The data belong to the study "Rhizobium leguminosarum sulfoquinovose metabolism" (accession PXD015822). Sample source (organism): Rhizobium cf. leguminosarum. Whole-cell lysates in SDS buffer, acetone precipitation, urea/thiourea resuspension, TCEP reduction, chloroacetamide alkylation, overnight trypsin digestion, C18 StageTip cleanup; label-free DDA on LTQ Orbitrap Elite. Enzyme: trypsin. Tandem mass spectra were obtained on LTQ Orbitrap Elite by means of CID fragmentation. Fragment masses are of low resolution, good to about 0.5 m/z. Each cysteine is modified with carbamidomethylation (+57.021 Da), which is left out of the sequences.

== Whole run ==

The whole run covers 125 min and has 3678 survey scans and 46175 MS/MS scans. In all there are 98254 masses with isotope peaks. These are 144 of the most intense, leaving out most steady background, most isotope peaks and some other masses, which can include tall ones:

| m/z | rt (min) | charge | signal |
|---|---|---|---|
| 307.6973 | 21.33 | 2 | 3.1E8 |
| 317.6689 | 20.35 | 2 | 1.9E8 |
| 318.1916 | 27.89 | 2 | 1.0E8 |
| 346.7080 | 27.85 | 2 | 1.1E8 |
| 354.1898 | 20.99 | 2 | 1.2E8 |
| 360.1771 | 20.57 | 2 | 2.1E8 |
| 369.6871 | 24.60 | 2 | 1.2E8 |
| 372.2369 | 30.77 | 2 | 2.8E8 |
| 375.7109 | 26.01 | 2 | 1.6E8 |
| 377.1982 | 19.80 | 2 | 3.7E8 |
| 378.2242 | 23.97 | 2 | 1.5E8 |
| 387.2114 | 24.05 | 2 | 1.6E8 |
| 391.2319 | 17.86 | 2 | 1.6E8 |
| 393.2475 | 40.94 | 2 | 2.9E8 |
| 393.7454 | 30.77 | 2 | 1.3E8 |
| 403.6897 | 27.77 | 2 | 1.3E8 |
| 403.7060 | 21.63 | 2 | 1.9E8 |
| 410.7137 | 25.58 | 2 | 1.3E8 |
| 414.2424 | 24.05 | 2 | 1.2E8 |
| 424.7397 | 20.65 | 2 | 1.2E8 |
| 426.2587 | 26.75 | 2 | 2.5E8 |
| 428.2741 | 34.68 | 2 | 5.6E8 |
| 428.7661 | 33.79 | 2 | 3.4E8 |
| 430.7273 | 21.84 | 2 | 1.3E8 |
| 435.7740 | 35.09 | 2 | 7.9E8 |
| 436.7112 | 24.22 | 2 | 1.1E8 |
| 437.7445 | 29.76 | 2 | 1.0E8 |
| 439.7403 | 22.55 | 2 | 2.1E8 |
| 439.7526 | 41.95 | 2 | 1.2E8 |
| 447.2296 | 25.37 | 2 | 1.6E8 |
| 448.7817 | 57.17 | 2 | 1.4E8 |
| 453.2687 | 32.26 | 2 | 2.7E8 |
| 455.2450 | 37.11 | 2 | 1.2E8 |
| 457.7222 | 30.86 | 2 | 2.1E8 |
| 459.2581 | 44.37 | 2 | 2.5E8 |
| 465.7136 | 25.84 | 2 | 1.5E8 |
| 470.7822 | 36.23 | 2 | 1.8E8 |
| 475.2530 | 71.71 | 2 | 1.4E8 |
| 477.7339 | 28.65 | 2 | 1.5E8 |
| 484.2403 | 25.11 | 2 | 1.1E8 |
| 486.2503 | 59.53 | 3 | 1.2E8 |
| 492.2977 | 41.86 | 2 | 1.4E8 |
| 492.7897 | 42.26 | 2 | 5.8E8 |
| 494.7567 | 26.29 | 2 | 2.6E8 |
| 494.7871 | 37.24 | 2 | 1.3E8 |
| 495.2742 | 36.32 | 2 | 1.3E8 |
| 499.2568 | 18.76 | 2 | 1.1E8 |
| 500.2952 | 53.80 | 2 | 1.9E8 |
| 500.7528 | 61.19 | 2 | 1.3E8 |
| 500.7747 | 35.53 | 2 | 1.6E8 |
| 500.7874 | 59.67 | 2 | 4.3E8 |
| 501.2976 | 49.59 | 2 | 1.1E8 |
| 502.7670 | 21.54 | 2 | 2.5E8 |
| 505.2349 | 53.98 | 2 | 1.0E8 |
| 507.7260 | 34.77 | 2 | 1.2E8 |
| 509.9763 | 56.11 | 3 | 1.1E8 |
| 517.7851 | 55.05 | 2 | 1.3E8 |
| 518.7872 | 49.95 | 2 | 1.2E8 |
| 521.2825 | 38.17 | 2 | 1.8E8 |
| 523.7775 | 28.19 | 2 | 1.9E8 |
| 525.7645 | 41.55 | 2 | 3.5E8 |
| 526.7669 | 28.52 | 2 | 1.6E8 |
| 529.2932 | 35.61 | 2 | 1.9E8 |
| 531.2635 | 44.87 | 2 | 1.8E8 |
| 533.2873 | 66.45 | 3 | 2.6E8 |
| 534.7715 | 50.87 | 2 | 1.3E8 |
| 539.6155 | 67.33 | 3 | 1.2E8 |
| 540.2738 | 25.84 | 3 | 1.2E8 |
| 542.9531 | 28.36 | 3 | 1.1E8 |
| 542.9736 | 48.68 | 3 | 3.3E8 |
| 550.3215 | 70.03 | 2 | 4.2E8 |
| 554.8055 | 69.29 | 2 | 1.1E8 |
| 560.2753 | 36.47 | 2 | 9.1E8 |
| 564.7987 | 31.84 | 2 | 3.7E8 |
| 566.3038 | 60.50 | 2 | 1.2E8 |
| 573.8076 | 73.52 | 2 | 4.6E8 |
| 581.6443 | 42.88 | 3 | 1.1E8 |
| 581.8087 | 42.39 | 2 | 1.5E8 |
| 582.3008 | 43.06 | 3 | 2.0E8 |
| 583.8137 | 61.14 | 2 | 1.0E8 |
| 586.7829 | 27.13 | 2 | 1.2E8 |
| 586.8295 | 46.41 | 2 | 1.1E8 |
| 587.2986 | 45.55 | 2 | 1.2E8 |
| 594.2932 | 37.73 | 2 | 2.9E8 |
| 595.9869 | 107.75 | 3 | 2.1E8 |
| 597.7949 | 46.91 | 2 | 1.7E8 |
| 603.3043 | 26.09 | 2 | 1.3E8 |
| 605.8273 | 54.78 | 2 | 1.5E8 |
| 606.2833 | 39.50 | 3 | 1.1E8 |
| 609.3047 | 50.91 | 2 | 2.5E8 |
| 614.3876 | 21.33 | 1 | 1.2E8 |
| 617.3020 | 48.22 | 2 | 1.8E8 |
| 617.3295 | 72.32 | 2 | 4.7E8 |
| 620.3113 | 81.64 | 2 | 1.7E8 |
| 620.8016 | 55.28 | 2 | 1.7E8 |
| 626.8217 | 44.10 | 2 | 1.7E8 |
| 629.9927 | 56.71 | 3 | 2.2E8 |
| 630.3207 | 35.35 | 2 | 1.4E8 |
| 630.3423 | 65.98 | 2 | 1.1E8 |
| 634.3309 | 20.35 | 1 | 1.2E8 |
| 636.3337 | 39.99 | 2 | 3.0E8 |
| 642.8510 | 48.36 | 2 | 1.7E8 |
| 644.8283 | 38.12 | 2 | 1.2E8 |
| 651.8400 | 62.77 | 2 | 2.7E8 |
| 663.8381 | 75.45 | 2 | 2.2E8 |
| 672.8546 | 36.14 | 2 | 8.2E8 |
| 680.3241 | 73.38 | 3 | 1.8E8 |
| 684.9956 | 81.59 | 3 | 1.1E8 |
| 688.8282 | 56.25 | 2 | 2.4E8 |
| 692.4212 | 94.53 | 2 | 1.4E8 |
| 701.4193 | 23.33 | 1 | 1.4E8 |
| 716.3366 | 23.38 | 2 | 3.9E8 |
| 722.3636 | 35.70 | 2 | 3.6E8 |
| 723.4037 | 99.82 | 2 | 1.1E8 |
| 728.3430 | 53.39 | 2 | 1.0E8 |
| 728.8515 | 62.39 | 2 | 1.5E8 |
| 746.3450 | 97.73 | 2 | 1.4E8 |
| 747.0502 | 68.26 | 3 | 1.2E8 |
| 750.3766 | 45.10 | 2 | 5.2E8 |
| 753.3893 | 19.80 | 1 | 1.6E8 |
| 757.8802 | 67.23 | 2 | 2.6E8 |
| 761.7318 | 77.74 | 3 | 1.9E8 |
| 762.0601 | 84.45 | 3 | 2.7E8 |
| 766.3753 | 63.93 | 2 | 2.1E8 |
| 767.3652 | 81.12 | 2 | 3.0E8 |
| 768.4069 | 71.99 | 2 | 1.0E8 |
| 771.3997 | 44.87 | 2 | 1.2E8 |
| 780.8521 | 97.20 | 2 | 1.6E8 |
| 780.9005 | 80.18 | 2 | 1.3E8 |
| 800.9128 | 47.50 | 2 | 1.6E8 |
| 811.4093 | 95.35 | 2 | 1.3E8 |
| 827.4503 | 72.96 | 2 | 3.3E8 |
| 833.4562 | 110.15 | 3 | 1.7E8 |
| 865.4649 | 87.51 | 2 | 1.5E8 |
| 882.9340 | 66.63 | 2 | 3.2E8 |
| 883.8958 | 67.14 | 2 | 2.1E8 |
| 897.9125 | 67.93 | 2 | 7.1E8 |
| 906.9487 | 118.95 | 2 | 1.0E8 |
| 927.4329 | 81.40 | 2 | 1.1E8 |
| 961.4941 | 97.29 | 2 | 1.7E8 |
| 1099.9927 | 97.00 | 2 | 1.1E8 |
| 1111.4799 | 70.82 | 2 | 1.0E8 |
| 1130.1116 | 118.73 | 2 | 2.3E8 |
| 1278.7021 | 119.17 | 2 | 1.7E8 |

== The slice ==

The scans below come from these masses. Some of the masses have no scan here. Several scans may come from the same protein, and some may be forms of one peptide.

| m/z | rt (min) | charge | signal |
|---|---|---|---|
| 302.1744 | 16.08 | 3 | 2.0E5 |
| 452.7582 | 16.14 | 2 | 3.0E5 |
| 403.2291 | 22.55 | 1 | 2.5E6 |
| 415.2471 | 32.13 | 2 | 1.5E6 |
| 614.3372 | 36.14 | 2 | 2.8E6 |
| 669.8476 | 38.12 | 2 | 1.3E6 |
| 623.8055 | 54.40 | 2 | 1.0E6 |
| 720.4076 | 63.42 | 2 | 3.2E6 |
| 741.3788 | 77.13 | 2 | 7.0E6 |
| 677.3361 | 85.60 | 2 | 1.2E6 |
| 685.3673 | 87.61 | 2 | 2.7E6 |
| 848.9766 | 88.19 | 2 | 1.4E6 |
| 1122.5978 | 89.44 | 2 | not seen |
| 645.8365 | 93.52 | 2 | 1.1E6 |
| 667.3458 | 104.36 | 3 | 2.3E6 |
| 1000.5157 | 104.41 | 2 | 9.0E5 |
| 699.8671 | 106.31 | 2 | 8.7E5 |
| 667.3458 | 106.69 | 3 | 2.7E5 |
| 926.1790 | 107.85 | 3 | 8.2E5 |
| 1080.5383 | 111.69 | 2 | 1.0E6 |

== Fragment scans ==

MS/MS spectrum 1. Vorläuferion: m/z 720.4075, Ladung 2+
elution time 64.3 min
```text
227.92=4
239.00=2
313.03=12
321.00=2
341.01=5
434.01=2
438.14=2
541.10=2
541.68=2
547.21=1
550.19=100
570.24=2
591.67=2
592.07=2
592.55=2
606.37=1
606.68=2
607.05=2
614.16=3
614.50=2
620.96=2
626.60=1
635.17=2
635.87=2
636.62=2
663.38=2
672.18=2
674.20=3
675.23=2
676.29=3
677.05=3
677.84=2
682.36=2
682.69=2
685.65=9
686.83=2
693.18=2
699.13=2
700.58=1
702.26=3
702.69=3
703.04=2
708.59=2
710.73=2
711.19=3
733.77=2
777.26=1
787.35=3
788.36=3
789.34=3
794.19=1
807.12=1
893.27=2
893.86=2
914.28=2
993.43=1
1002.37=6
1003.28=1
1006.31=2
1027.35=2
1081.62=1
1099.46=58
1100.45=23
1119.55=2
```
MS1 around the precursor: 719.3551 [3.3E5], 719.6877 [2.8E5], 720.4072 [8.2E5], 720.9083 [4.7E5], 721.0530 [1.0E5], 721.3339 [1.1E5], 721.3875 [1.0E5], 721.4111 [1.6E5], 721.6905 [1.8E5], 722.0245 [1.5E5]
ID: LGGLPPQTELLSSK
How sure: very strong
Protein: (S)-ureidoglycine aminohydrolase (GR204_04210, A0A6P0B5A7, Rhizobium leguminosarum)
Peak labels: 676.29 -> y6, 1002.37 -> y9, 1099.46 -> y10, 550.19 -> y10²⁺, 227.92 -> b3, 341.01 -> b4, 663.38 -> b7, 1119.55 -> b11, 313.03 -> a4, 711.19 -> precursor-H2O²⁺, 1003.28 -> y9 13C, 1100.45 -> y10 13C

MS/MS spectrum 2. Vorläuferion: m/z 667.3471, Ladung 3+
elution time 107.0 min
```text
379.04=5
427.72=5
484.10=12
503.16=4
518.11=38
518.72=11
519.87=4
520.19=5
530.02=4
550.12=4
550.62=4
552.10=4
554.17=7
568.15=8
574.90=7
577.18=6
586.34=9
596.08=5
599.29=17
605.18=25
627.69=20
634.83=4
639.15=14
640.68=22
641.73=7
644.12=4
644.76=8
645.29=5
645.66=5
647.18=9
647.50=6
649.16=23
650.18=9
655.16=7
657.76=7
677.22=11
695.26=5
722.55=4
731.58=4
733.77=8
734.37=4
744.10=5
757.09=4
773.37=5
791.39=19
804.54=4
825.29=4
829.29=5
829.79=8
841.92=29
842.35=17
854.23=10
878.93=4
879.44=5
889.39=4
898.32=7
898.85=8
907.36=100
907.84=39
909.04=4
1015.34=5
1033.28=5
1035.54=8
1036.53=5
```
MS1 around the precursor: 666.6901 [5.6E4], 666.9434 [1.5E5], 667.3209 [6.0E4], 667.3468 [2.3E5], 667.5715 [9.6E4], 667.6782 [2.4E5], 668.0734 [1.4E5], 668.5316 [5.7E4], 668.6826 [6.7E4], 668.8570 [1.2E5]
ID: SVMTDIVTSVLPHWTGTR
How sure: very strong
Protein: (S)-ureidoglycine aminohydrolase (GR204_04210, A0A6P0B5A7, Rhizobium leguminosarum)
Peak labels: 627.69 -> y11²⁺, 677.22 -> y12²⁺, 791.39 -> y14²⁺, 841.92 -> y15²⁺, 907.36 -> y16²⁺, 647.18 -> b6, 854.23 -> y7 or b16-H2O²⁺

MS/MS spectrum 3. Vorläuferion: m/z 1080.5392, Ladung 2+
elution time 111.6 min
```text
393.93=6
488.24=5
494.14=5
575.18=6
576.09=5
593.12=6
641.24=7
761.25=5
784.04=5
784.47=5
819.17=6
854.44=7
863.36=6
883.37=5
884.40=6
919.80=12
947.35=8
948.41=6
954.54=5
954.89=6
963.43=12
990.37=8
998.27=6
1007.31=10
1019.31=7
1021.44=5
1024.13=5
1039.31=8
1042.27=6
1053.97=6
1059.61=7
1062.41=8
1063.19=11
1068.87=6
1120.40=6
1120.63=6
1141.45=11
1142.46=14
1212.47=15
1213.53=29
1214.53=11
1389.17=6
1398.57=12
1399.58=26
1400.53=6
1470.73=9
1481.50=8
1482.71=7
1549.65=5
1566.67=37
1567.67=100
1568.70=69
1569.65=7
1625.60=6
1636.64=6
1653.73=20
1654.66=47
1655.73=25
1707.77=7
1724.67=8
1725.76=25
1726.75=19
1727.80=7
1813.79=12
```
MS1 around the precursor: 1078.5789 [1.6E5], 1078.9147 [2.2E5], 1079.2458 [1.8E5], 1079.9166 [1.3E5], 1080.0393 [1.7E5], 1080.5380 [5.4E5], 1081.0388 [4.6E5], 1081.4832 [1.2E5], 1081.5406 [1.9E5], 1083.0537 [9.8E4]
ID: not identified

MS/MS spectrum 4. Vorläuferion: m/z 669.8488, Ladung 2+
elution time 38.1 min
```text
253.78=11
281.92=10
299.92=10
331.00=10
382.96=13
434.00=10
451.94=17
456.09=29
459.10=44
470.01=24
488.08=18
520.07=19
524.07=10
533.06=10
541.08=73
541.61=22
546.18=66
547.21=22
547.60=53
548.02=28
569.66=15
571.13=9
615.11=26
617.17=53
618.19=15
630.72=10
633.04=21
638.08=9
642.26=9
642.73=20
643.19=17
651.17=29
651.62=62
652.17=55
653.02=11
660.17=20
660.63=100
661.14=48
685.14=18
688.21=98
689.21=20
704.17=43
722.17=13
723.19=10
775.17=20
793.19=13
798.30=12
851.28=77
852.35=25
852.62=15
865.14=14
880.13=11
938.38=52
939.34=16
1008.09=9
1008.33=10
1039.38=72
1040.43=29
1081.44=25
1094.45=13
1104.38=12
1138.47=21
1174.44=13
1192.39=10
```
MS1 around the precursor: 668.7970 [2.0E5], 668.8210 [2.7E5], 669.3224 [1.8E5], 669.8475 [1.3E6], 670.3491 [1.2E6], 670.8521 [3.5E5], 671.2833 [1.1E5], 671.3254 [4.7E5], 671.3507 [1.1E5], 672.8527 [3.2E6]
ID: EAVTSYAASGALAK
How sure: very strong
Protein: Molybdate ABC transporter substrate-binding protein (modA, A0A7Y2R1S7, Rhizobium laguerreae)
Peak labels: 331.00 -> y3, 459.10 -> y5, 546.18 -> y6, 617.17 -> y7, 688.21 -> y8, 851.28 -> y9, 938.38 -> y10, 1039.38 -> y11, 1138.47 -> y12, 569.66 -> y12²⁺, 299.92 -> b3, 488.08 -> b5, 651.17 -> b6, 722.17 -> b7, 793.19 -> b8, 880.13 -> b9, 1008.33 -> b11, 1192.39 -> b13, 281.92 -> b3-H2O, 382.96 -> b4-H2O, 633.04 -> b6-H2O, 704.17 -> b7-H2O, 775.17 -> b8-H2O, 1174.44 -> b13-H2O, 660.63 -> precursor-H2O²⁺, 547.21 -> y6 13C, 618.19 -> y7 13C, 689.21 -> y8 13C, 852.35 -> y9 13C, 939.34 -> y10 13C, 1040.43 -> y11 13C

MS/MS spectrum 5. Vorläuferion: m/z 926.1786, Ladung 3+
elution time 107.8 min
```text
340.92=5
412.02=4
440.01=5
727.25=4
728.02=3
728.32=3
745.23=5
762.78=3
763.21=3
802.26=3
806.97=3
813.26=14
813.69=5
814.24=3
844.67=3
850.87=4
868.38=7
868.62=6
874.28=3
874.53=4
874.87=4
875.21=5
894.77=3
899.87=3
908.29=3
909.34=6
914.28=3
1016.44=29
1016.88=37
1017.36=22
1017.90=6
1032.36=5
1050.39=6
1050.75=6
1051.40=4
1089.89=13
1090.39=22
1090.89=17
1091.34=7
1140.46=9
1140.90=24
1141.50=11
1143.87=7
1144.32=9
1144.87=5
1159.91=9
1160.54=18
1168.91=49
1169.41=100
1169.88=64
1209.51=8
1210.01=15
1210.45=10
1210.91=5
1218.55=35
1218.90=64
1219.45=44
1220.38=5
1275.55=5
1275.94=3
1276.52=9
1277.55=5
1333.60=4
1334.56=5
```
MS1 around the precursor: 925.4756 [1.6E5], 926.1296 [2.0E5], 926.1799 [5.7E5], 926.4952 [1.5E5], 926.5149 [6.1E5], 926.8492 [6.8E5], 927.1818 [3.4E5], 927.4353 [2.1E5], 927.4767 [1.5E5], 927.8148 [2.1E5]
ID: GVAIVGTFPADSHPPIIYPIAILAESK
How sure: weak
Protein: Molybdate ABC transporter substrate-binding protein (modA, A0A7Y2R1S7, Rhizobium laguerreae), if the peptide is right
Peak labels: 763.21 -> y14²⁺, 875.21 -> y16²⁺, 1016.88 -> y19²⁺, 1090.39 -> y20²⁺, 1140.90 -> y21²⁺, 1169.41 -> y22²⁺, 1218.90 -> y23²⁺, 813.26 -> y23³⁺, 1160.54 -> y22-H2O²⁺ or y22-NH3²⁺, 1210.01 -> y23-H2O²⁺ or y23-NH3²⁺

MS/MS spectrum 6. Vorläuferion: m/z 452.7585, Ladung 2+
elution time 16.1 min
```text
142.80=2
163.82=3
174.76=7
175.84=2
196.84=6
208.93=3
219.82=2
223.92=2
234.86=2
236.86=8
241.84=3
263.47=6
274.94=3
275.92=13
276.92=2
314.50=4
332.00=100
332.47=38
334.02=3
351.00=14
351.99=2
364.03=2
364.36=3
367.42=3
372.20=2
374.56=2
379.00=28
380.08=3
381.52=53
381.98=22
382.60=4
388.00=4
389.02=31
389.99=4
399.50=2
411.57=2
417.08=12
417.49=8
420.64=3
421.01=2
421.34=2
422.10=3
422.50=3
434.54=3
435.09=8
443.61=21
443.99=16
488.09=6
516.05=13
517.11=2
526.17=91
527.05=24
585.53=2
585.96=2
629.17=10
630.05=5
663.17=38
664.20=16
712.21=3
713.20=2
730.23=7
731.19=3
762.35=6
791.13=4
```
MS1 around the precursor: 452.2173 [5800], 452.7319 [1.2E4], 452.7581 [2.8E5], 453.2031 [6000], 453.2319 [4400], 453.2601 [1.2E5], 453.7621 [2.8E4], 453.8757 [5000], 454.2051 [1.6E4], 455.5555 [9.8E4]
ID: AAVHHLTR
How sure: very strong
Protein: 3-oxoacyl-ACP reductase (A4A59_19700, A0A154IHU7, Rhizobium leguminosarum)
Peak labels: 275.92 -> y2, 389.02 -> y3, 526.17 -> y4, 263.47 -> y4²⁺, 663.17 -> y5, 332.00 -> y5²⁺, 762.35 -> y6, 381.52 -> y6²⁺, 417.08 -> y7²⁺, 142.80 -> b2, 379.00 -> b4, 516.05 -> b5, 629.17 -> b6, 730.23 -> b7, 223.92 -> b3-H2O, 712.21 -> b7-H2O, 351.00 -> a4, 488.09 -> a5, 443.61 -> precursor-H2O²⁺, 380.08 -> b4 13C, 389.99 -> y3 13C, 517.11 -> b5 13C, 527.05 -> y4 13C, 630.05 -> b6 13C, 664.20 -> y5 13C, 731.19 -> b7 13C

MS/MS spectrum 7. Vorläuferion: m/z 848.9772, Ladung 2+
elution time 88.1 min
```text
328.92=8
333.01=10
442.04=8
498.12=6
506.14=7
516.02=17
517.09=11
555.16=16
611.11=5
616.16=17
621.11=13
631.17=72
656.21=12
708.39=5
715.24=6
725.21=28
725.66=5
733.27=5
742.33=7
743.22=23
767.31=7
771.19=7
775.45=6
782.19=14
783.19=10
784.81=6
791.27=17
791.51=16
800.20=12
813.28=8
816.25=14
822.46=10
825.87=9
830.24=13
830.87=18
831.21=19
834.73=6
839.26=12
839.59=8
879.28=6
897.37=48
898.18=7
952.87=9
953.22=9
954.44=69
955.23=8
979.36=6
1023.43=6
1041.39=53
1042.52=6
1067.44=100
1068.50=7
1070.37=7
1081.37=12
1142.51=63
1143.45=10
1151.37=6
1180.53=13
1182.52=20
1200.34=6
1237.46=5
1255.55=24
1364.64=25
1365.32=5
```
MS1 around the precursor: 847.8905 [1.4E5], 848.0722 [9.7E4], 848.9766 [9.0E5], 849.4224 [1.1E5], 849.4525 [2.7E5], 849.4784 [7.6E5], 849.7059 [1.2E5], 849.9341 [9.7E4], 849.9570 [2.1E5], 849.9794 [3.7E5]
ID: NVDLLTSGPAIVAIGEK
How sure: very strong
Protein: Amidohydrolase (HLI17_22800, A0A7Y2R8E4, Rhizobium laguerreae)
Peak labels: 333.01 -> y3, 517.09 -> y5, 616.16 -> y6, 897.37 -> y9, 954.44 -> y10, 1041.39 -> y11, 1142.51 -> y12, 1255.55 -> y13, 742.33 -> y15²⁺, 328.92 -> b3, 442.04 -> b4, 555.16 -> b5, 656.21 -> b6, 743.22 -> b7, 1081.37 -> b11, 1180.53 -> b12, 1364.64 -> b14, 1023.43 -> y11-H2O, 1237.46 -> y13-H2O, 733.27 -> y15-H2O²⁺, 725.21 -> b7-H2O, 782.19 -> b8-H2O, 715.24 -> a7, 800.20 -> b8 or y8, 898.18 -> y9 13C, 1042.52 -> y11 13C, 1143.45 -> y12 13C

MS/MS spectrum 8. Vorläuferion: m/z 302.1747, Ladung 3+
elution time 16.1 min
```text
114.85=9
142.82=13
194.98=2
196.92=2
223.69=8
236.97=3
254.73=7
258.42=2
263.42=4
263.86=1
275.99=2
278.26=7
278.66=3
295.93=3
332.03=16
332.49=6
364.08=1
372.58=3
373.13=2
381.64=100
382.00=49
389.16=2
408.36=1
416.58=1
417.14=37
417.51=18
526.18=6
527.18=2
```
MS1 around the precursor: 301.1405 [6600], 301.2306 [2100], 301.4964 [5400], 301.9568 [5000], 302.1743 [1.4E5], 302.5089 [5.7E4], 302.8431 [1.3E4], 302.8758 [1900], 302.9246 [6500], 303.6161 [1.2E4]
The same neutral mass as scan 6, at another charge and at about the same time. Recurring here: scan 6's b2, y3, y4, y4²⁺, y5²⁺, y6²⁺ and y7²⁺.
ID: AAVHHLTR
How sure: very strong
Protein: 3-oxoacyl-ACP reductase (A4A59_19700, A0A154IHU7, Rhizobium leguminosarum)
Peak labels: 389.16 -> y3, 526.18 -> y4, 263.42 -> y4²⁺, 332.03 -> y5²⁺, 381.64 -> y6²⁺, 417.14 -> y7²⁺, 278.66 -> y7³⁺, 142.82 -> b2, 258.42 -> b5²⁺, 372.58 -> y6-H2O²⁺, 114.85 -> a2, 527.18 -> y4 13C

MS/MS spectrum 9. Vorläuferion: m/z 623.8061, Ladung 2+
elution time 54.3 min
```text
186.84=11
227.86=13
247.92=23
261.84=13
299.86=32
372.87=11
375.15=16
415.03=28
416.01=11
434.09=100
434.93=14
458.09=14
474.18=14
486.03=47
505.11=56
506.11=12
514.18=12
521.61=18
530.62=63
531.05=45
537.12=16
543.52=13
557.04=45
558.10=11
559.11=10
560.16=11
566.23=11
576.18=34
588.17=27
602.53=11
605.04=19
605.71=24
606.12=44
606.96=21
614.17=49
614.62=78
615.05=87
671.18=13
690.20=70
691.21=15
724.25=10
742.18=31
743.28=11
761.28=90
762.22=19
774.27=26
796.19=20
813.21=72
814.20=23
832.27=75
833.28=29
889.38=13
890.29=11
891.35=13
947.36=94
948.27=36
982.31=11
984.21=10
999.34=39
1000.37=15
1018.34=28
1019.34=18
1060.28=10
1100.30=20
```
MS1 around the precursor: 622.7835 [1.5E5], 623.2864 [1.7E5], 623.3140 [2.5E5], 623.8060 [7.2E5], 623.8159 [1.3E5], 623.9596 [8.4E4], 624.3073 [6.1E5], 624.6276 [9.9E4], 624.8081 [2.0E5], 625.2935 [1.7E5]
ID: DALDAANAAWTK
How sure: very strong
Protein: Molybdate ABC transporter substrate-binding protein (modA, A0A7Y2R1S7, Rhizobium laguerreae)
Peak labels: 247.92 -> y2, 434.09 -> y3, 505.11 -> y4, 576.18 -> y5, 690.20 -> y6, 761.28 -> y7, 832.27 -> y8, 947.36 -> y9, 474.18 -> y9²⁺, 1060.28 -> y10, 530.62 -> y10²⁺, 566.23 -> y11²⁺, 186.84 -> b2, 299.86 -> b3, 415.03 -> b4, 486.03 -> b5, 557.04 -> b6, 671.18 -> b7, 742.18 -> b8, 813.21 -> b9, 999.34 -> b10, 1100.30 -> b11, 724.25 -> b8-H2O, 796.19 -> b9-NH3, 982.31 -> b10-NH3, 458.09 -> a5, 614.62 -> precursor-H2O²⁺, 416.01 -> b4 13C, 434.93 -> y3 13C, 506.11 -> y4 13C, 558.10 -> b6 13C, 691.21 -> y6 13C, 762.22 -> y7 13C, 814.20 -> b9 13C, 833.28 -> y8 13C, 948.27 -> y9 13C, 1000.37 -> b10 13C

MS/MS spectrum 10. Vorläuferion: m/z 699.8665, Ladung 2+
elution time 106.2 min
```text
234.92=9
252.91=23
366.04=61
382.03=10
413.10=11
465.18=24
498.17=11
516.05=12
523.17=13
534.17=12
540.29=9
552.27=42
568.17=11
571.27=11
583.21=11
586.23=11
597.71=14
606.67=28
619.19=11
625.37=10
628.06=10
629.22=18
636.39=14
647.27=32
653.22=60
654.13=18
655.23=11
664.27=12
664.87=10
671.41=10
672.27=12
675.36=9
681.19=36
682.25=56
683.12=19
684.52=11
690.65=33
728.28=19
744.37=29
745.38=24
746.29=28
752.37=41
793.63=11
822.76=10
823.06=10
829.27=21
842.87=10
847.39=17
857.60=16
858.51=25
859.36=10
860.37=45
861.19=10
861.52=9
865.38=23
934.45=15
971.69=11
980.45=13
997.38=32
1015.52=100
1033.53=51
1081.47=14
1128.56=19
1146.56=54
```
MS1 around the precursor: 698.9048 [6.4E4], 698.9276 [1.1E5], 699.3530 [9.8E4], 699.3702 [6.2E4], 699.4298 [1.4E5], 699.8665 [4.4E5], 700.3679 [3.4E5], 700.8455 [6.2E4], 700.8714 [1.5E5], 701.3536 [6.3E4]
ID: SVMTDIVTSVLPH
How sure: very strong
Protein: (S)-ureidoglycine aminohydrolase (GR204_04210, A0A6P0B5A7, Rhizobium leguminosarum)
Peak labels: 252.91 -> y2, 366.04 -> y3, 465.18 -> y4, 552.27 -> y5, 653.22 -> y6, 752.37 -> y7, 865.38 -> y8, 980.45 -> y9, 1081.47 -> y10, 534.17 -> b5, 647.27 -> b6, 746.29 -> b7, 847.39 -> b8, 934.45 -> b9, 1033.53 -> b10, 1146.56 -> b11, 516.05 -> b5-H2O, 629.22 -> b6-H2O, 728.28 -> b7-H2O, 829.27 -> b8-H2O, 1015.52 -> b10-H2O, 1128.56 -> b11-H2O, 619.19 -> a6, 690.65 -> precursor-H2O²⁺, 654.13 -> y6 13C

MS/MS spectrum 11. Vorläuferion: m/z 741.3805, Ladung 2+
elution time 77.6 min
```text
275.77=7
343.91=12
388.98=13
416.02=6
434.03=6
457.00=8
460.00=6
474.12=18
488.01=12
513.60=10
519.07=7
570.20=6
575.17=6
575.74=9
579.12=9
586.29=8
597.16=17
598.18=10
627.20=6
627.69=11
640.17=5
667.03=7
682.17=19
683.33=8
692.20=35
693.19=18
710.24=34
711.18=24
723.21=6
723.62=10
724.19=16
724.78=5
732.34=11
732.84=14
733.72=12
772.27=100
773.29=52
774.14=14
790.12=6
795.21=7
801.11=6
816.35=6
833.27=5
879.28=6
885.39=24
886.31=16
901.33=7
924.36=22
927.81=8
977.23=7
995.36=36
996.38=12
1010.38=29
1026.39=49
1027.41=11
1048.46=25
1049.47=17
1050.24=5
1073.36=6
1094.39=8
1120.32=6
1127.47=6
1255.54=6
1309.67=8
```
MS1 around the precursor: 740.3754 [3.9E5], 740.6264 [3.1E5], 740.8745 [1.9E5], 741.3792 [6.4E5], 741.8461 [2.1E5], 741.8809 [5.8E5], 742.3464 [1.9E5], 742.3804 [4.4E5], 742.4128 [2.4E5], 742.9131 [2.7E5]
ID: AGSFAYLPAGSVWR
How sure: weak
Competing matches: AGSFAYIPAGSVWR (weak)
Protein: (S)-ureidoglycine aminohydrolase (GR204_04210, A0A6P0B5A7, Rhizobium leguminosarum)
Peak labels (first sequence): 772.27 -> y7, 885.39 -> y8, 1048.46 -> y9, 434.03 -> b5, 597.16 -> b6, 710.24 -> b7, 586.29 -> y5-H2O, 416.02 -> b5-H2O, 579.12 -> b6-H2O, 692.20 -> b7-H2O, 732.34 -> precursor-H2O²⁺, 693.19 -> b7-H2O 13C, 773.29 -> y7 13C, 886.31 -> y8 13C, 1049.47 -> y9 13C

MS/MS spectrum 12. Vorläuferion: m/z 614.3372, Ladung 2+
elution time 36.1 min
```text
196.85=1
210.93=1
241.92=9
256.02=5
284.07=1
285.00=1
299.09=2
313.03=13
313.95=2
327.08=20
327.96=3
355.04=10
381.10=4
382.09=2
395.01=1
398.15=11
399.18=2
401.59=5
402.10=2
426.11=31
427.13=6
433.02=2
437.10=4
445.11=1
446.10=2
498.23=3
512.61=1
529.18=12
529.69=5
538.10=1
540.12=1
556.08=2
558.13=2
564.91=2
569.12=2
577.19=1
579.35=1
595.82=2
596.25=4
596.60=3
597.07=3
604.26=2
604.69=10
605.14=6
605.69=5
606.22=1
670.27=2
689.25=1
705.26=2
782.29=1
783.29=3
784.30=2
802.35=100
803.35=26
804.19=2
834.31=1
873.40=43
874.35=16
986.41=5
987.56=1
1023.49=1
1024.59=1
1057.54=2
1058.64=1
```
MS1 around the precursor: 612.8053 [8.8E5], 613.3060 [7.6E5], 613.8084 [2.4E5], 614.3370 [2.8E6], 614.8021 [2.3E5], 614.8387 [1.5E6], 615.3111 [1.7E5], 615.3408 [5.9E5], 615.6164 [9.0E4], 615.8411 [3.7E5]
ID: VAAIAPSGDSLAR
How sure: very strong
Protein: Phospholipid methyltransferase (BA011_22145, A0A1B1CEQ4, Rhizobium leguminosarum)
Peak labels: 802.35 -> y8, 401.59 -> y8²⁺, 873.40 -> y9, 437.10 -> y9²⁺, 986.41 -> y10, 1057.54 -> y11, 529.18 -> y11²⁺, 241.92 -> b3, 355.04 -> b4, 426.11 -> b5, 327.08 -> a4, 398.15 -> a5, 605.14 -> precursor-H2O²⁺, 427.13 -> b5 13C, 803.35 -> y8 13C, 874.35 -> y9 13C, 987.56 -> y10 13C, 1058.64 -> y11 13C

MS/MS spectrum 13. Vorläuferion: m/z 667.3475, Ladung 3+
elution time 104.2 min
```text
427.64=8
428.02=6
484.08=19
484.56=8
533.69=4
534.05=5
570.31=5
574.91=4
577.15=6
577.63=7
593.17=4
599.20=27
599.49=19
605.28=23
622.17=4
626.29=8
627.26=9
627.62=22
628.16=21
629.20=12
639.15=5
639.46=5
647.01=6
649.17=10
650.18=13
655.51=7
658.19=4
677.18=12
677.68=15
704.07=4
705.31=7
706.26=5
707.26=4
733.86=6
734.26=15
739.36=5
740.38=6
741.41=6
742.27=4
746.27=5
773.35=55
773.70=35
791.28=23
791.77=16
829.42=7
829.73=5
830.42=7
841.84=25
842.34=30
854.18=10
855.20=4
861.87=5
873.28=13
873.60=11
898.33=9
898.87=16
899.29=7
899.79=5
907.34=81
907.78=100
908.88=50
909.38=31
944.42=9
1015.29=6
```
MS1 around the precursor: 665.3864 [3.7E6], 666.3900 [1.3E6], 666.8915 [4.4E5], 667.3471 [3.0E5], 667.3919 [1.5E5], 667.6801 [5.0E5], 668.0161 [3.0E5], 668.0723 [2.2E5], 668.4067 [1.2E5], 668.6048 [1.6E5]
The same precursor as scan 2, but 3 min earlier. The peaks in common include that scan's y11²⁺, y12²⁺, y14²⁺, y15²⁺ and y16²⁺.
ID: SVMTDIVTSVLPHWTGTR
How sure: very strong
Protein: (S)-ureidoglycine aminohydrolase (GR204_04210, A0A6P0B5A7, Rhizobium leguminosarum)
Peak labels: 628.16 -> y11²⁺, 677.68 -> y12²⁺, 734.26 -> y13²⁺, 791.28 -> y14²⁺, 842.34 -> y15²⁺, 907.78 -> y16²⁺, 746.27 -> b7, 739.36 -> y6-H2O, 740.38 -> y6-NH3, 829.42 -> b8-H2O, 854.18 -> b16-H2O²⁺ or y7

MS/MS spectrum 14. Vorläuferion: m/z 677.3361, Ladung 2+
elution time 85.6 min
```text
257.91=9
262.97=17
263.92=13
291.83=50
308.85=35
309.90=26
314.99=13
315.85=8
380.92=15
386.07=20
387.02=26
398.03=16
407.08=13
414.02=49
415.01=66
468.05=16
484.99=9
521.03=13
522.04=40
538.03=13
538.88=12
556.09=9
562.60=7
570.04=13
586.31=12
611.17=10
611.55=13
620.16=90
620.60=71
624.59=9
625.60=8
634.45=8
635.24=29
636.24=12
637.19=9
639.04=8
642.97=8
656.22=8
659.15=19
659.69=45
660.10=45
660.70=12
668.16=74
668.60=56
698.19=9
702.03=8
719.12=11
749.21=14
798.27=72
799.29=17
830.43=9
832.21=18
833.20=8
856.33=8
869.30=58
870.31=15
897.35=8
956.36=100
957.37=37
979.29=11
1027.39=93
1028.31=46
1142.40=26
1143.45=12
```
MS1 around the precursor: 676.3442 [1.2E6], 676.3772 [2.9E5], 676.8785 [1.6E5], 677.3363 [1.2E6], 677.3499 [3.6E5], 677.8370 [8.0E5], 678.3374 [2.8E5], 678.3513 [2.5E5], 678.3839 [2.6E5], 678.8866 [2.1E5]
ID: NPDASAYLDFLK
How sure: very strong
Protein: Molybdate ABC transporter substrate-binding protein (modA, A0A7Y2R1S7, Rhizobium laguerreae)
Peak labels: 407.08 -> y3, 522.04 -> y4, 635.24 -> y5, 798.27 -> y6, 869.30 -> y7, 956.36 -> y8, 1027.39 -> y9, 1142.40 -> y10, 620.16 -> y11²⁺, 398.03 -> b4, 484.99 -> b5, 556.09 -> b6, 719.12 -> b7, 832.21 -> b8, 562.60 -> y10-H2O²⁺, 380.92 -> b4-NH3, 468.05 -> b5-NH3, 538.03 -> b6-H2O, 702.03 -> b7-NH3, 668.16 -> precursor-H2O²⁺, 636.24 -> y5 13C, 799.29 -> y6 13C, 833.20 -> b8 13C, 870.31 -> y7 13C, 957.37 -> y8 13C, 1028.31 -> y9 13C, 1143.45 -> y10 13C

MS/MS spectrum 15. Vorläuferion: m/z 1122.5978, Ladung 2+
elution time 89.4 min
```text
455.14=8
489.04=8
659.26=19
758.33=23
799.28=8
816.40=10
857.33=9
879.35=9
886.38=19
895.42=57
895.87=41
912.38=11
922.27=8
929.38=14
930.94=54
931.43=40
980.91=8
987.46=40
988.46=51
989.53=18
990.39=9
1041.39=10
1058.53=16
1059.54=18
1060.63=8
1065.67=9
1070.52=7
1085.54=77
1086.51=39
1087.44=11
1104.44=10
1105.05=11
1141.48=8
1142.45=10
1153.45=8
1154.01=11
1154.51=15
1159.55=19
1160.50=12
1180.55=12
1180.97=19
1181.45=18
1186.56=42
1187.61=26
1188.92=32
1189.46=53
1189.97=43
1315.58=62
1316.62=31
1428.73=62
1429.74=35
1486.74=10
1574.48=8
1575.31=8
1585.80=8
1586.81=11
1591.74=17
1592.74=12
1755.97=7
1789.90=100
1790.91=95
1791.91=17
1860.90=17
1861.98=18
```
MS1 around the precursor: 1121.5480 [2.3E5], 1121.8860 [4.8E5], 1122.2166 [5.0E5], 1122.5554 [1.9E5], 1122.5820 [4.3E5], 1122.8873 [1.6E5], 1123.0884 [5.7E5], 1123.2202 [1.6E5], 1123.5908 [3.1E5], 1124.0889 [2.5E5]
ID: VNAVAPTYIETPMVVAVEANR
How sure: strong
Protein: 3-oxoacyl-ACP reductase (A4A59_19700, A0A154IHU7, Rhizobium leguminosarum)
Peak labels: 489.04 -> y4, 659.26 -> y6, 758.33 -> y7, 857.33 -> y8, 988.46 -> y9, 1085.54 -> y10, 1186.56 -> y11, 1315.58 -> y12, 1428.73 -> y13, 1591.74 -> y14, 1789.90 -> y16, 895.42 -> y16²⁺, 1860.90 -> y17, 930.94 -> y17²⁺, 980.91 -> y18²⁺, 455.14 -> b5, 816.40 -> b8, 929.38 -> b9, 1058.53 -> b10, 1159.55 -> b11, 1486.74 -> b14, 1585.80 -> b15, 1755.97 -> b17, 886.38 -> y16-H2O²⁺, 799.28 -> b8-NH3, 912.38 -> b9-NH3, 1041.39 -> b10-NH3, 1141.48 -> b11-H2O, 1142.45 -> b11-NH3, 989.53 -> y9 13C, 1086.51 -> y10 13C, 1160.50 -> b11 13C, 1187.61 -> y11 13C, 1316.62 -> y12 13C, 1429.74 -> y13 13C, 1592.74 -> y14 13C, 1790.91 -> y16 13C, 1861.98 -> y17 13C

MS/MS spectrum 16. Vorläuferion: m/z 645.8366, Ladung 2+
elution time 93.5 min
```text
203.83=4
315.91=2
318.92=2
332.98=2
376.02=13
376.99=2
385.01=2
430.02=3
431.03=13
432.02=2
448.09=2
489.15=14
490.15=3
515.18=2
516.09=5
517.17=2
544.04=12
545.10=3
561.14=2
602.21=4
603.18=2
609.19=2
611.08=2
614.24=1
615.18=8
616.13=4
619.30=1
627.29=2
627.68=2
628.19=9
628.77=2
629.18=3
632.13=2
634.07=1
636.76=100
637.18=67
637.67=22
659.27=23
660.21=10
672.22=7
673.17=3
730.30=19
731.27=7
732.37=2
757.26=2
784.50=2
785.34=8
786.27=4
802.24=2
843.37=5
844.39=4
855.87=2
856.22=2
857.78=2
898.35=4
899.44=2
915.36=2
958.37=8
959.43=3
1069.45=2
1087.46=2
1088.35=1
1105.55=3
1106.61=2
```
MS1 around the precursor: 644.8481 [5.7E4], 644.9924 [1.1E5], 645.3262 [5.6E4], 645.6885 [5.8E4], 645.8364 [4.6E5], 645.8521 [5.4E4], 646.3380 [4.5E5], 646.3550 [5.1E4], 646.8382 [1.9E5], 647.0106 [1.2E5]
ID: QGFDLAGLLGDGK
How sure: very strong
Protein: Molybdate ABC transporter substrate-binding protein (modA, A0A7Y2R1S7, Rhizobium laguerreae)
Peak labels: 376.02 -> y4, 489.15 -> y5, 602.21 -> y6, 659.27 -> y7, 730.30 -> y8, 843.37 -> y9, 958.37 -> y10, 1105.55 -> y11, 632.13 -> b6, 915.36 -> b9, 430.02 -> b4-H2O, 431.03 -> b4-NH3, 544.04 -> b5-NH3, 615.18 -> b6-NH3, 672.22 -> b7-NH3, 785.34 -> b8-NH3, 898.35 -> b9-NH3, 1069.45 -> b11-H2O, 636.76 -> precursor-H2O²⁺, 376.99 -> y4 13C, 432.02 -> b4-NH3 13C, 490.15 -> y5 13C, 545.10 -> b5-NH3 13C, 603.18 -> y6 13C, 660.21 -> y7 13C, 673.17 -> b7-NH3 13C, 731.27 -> y8 13C, 786.27 -> b8-NH3 13C, 899.44 -> b9-NH3 13C, 959.43 -> y10 13C, 1106.61 -> y11 13C

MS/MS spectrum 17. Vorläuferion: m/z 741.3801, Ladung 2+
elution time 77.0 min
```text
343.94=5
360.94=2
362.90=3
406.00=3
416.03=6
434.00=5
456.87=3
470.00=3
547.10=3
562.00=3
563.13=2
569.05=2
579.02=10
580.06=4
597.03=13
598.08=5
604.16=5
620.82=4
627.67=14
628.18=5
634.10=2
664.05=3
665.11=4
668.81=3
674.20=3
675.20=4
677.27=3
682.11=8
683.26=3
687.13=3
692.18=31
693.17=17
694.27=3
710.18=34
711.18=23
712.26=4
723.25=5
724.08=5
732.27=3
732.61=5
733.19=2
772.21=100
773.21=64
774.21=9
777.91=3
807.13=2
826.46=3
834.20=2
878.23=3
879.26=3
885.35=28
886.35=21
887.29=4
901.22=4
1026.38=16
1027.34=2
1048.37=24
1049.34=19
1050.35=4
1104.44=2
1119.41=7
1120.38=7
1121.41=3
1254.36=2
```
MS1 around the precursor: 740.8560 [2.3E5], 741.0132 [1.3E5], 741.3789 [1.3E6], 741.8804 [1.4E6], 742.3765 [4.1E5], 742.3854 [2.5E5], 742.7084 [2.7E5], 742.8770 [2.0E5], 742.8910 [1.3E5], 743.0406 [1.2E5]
ID: AGSFAYLPAGSVWR
How sure: weak
Competing matches: AGSFAYIPAGSVWR (weak)
Protein: (S)-ureidoglycine aminohydrolase (GR204_04210, A0A6P0B5A7, Rhizobium leguminosarum)
Peak labels (first sequence): 360.94 -> y2, 547.10 -> y4, 604.16 -> y5, 675.20 -> y6, 772.21 -> y7, 885.35 -> y8, 1048.37 -> y9, 1119.41 -> y10, 677.27 -> y12²⁺, 434.00 -> b5, 597.03 -> b6, 710.18 -> b7, 878.23 -> b9, 1121.41 -> b12, 416.03 -> b5-H2O, 579.02 -> b6-H2O, 692.18 -> b7-H2O, 406.00 -> a5, 569.05 -> a6, 580.06 -> b6-H2O 13C, 598.08 -> b6 13C, 693.17 -> b7-H2O 13C, 773.21 -> y7 13C, 1049.34 -> y9 13C

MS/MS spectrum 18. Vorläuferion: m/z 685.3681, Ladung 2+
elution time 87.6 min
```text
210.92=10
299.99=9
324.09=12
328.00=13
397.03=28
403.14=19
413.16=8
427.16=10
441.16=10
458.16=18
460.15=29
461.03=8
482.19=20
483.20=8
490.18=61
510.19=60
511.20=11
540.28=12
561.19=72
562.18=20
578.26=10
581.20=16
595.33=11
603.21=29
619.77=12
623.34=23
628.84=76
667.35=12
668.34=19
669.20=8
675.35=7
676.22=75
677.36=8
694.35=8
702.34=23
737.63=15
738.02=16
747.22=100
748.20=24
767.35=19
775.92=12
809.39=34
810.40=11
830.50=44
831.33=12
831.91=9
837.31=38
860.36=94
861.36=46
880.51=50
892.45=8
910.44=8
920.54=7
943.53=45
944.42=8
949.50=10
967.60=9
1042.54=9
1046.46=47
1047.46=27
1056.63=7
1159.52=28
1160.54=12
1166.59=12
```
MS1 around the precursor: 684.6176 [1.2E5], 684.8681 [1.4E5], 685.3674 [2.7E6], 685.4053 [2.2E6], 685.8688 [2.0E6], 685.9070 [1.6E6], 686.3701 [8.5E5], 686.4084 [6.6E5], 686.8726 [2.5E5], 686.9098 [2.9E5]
ID: IPLWLADTPMGR
How sure: weak
Competing matches: IPIWLADTPMGR (weak)
Protein: 3-oxoacyl-ACP reductase (A4A59_19700, A0A154IHU7, Rhizobium leguminosarum)
Peak labels (first sequence): 460.15 -> y4, 561.19 -> y5, 676.22 -> y6, 747.22 -> y7, 860.36 -> y8, 1046.46 -> y9, 1159.52 -> y10, 628.84 -> y11²⁺, 324.09 -> b3, 510.19 -> b4, 623.34 -> b5, 694.35 -> b6, 809.39 -> b7, 910.44 -> b8, 892.45 -> b8-H2O, 482.19 -> a4, 595.33 -> a5, 461.03 -> y4 13C, 511.20 -> b4 13C, 562.18 -> y5 13C, 677.36 -> y6 13C, 748.20 -> y7 13C, 810.40 -> b7 13C, 861.36 -> y8 13C, 1047.46 -> y9 13C, 1160.54 -> y10 13C

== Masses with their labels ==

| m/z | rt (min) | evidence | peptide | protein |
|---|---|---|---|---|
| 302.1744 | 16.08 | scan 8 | AAVHHLTR | 3-oxoacyl-ACP reductase (A0A154IHU7) |
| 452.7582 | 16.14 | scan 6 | AAVHHLTR | 3-oxoacyl-ACP reductase (A0A154IHU7) |
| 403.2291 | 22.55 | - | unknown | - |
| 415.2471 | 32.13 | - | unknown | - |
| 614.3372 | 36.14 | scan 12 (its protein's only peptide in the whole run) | VAAIAPSGDSLAR | Phospholipid methyltransferase (A0A1B1CEQ4) (rests on one peptide) |
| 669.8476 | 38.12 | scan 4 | EAVTSYAASGALAK | modA |
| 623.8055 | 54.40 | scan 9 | DALDAANAAWTK | modA |
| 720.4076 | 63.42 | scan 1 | LGGLPPQTELLSSK | (S)-ureidoglycine aminohydrolase (A0A6P0B5A7) |
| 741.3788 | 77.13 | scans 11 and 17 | AGSFAYLPAGSVWR (I or L uncertain) | (S)-ureidoglycine aminohydrolase (A0A6P0B5A7) |
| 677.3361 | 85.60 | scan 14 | NPDASAYLDFLK | modA |
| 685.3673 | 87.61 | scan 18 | IPLWLADTPMGR (I or L uncertain) | 3-oxoacyl-ACP reductase (A0A154IHU7) |
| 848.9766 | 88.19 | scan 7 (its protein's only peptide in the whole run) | NVDLLTSGPAIVAIGEK | Amidohydrolase (A0A7Y2R8E4) (rests on one peptide) |
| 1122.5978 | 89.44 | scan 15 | VNAVAPTYIETPMVVAVEANR | 3-oxoacyl-ACP reductase (A0A154IHU7) |
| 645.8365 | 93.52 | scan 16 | QGFDLAGLLGDGK | modA |
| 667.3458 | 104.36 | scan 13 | SVMTDIVTSVLPHWTGTR | (S)-ureidoglycine aminohydrolase (A0A6P0B5A7) |
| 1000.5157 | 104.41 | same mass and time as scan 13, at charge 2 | SVMTDIVTSVLPHWTGTR | (S)-ureidoglycine aminohydrolase (A0A6P0B5A7) |
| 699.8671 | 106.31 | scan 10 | SVMTDIVTSVLPH | (S)-ureidoglycine aminohydrolase (A0A6P0B5A7) |
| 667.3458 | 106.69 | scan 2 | SVMTDIVTSVLPHWTGTR | (S)-ureidoglycine aminohydrolase (A0A6P0B5A7) |
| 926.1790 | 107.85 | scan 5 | GVAIVGTFPADSHPPIIYPIAILAESK (uncertain) | modA, if the peptide is right |
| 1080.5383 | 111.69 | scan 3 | unknown | - |

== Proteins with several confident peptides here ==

- Scans 1, 2, 10, 11, 13 and 17: 4 peptides of (S)-ureidoglycine aminohydrolase (GR204_04210, A0A6P0B5A7, Rhizobium leguminosarum). These scans cover residues 10-23, 36-53 and 114-127 of its 273 residues.
- Scans 4, 9, 14 and 16: 4 peptides of Molybdate ABC transporter substrate-binding protein (modA, A0A7Y2R1S7, Rhizobium laguerreae). These scans cover residues 45-56, 61-74, 131-143 and 235-246 of its 263 residues. Scan 5 may belong here too.
- Scans 6, 8, 15 and 18: 3 peptides of 3-oxoacyl-ACP reductase (A4A59_19700, A0A154IHU7, Rhizobium leguminosarum). These scans cover residues 167-174, 187-207 and 210-221 of its 257 residues.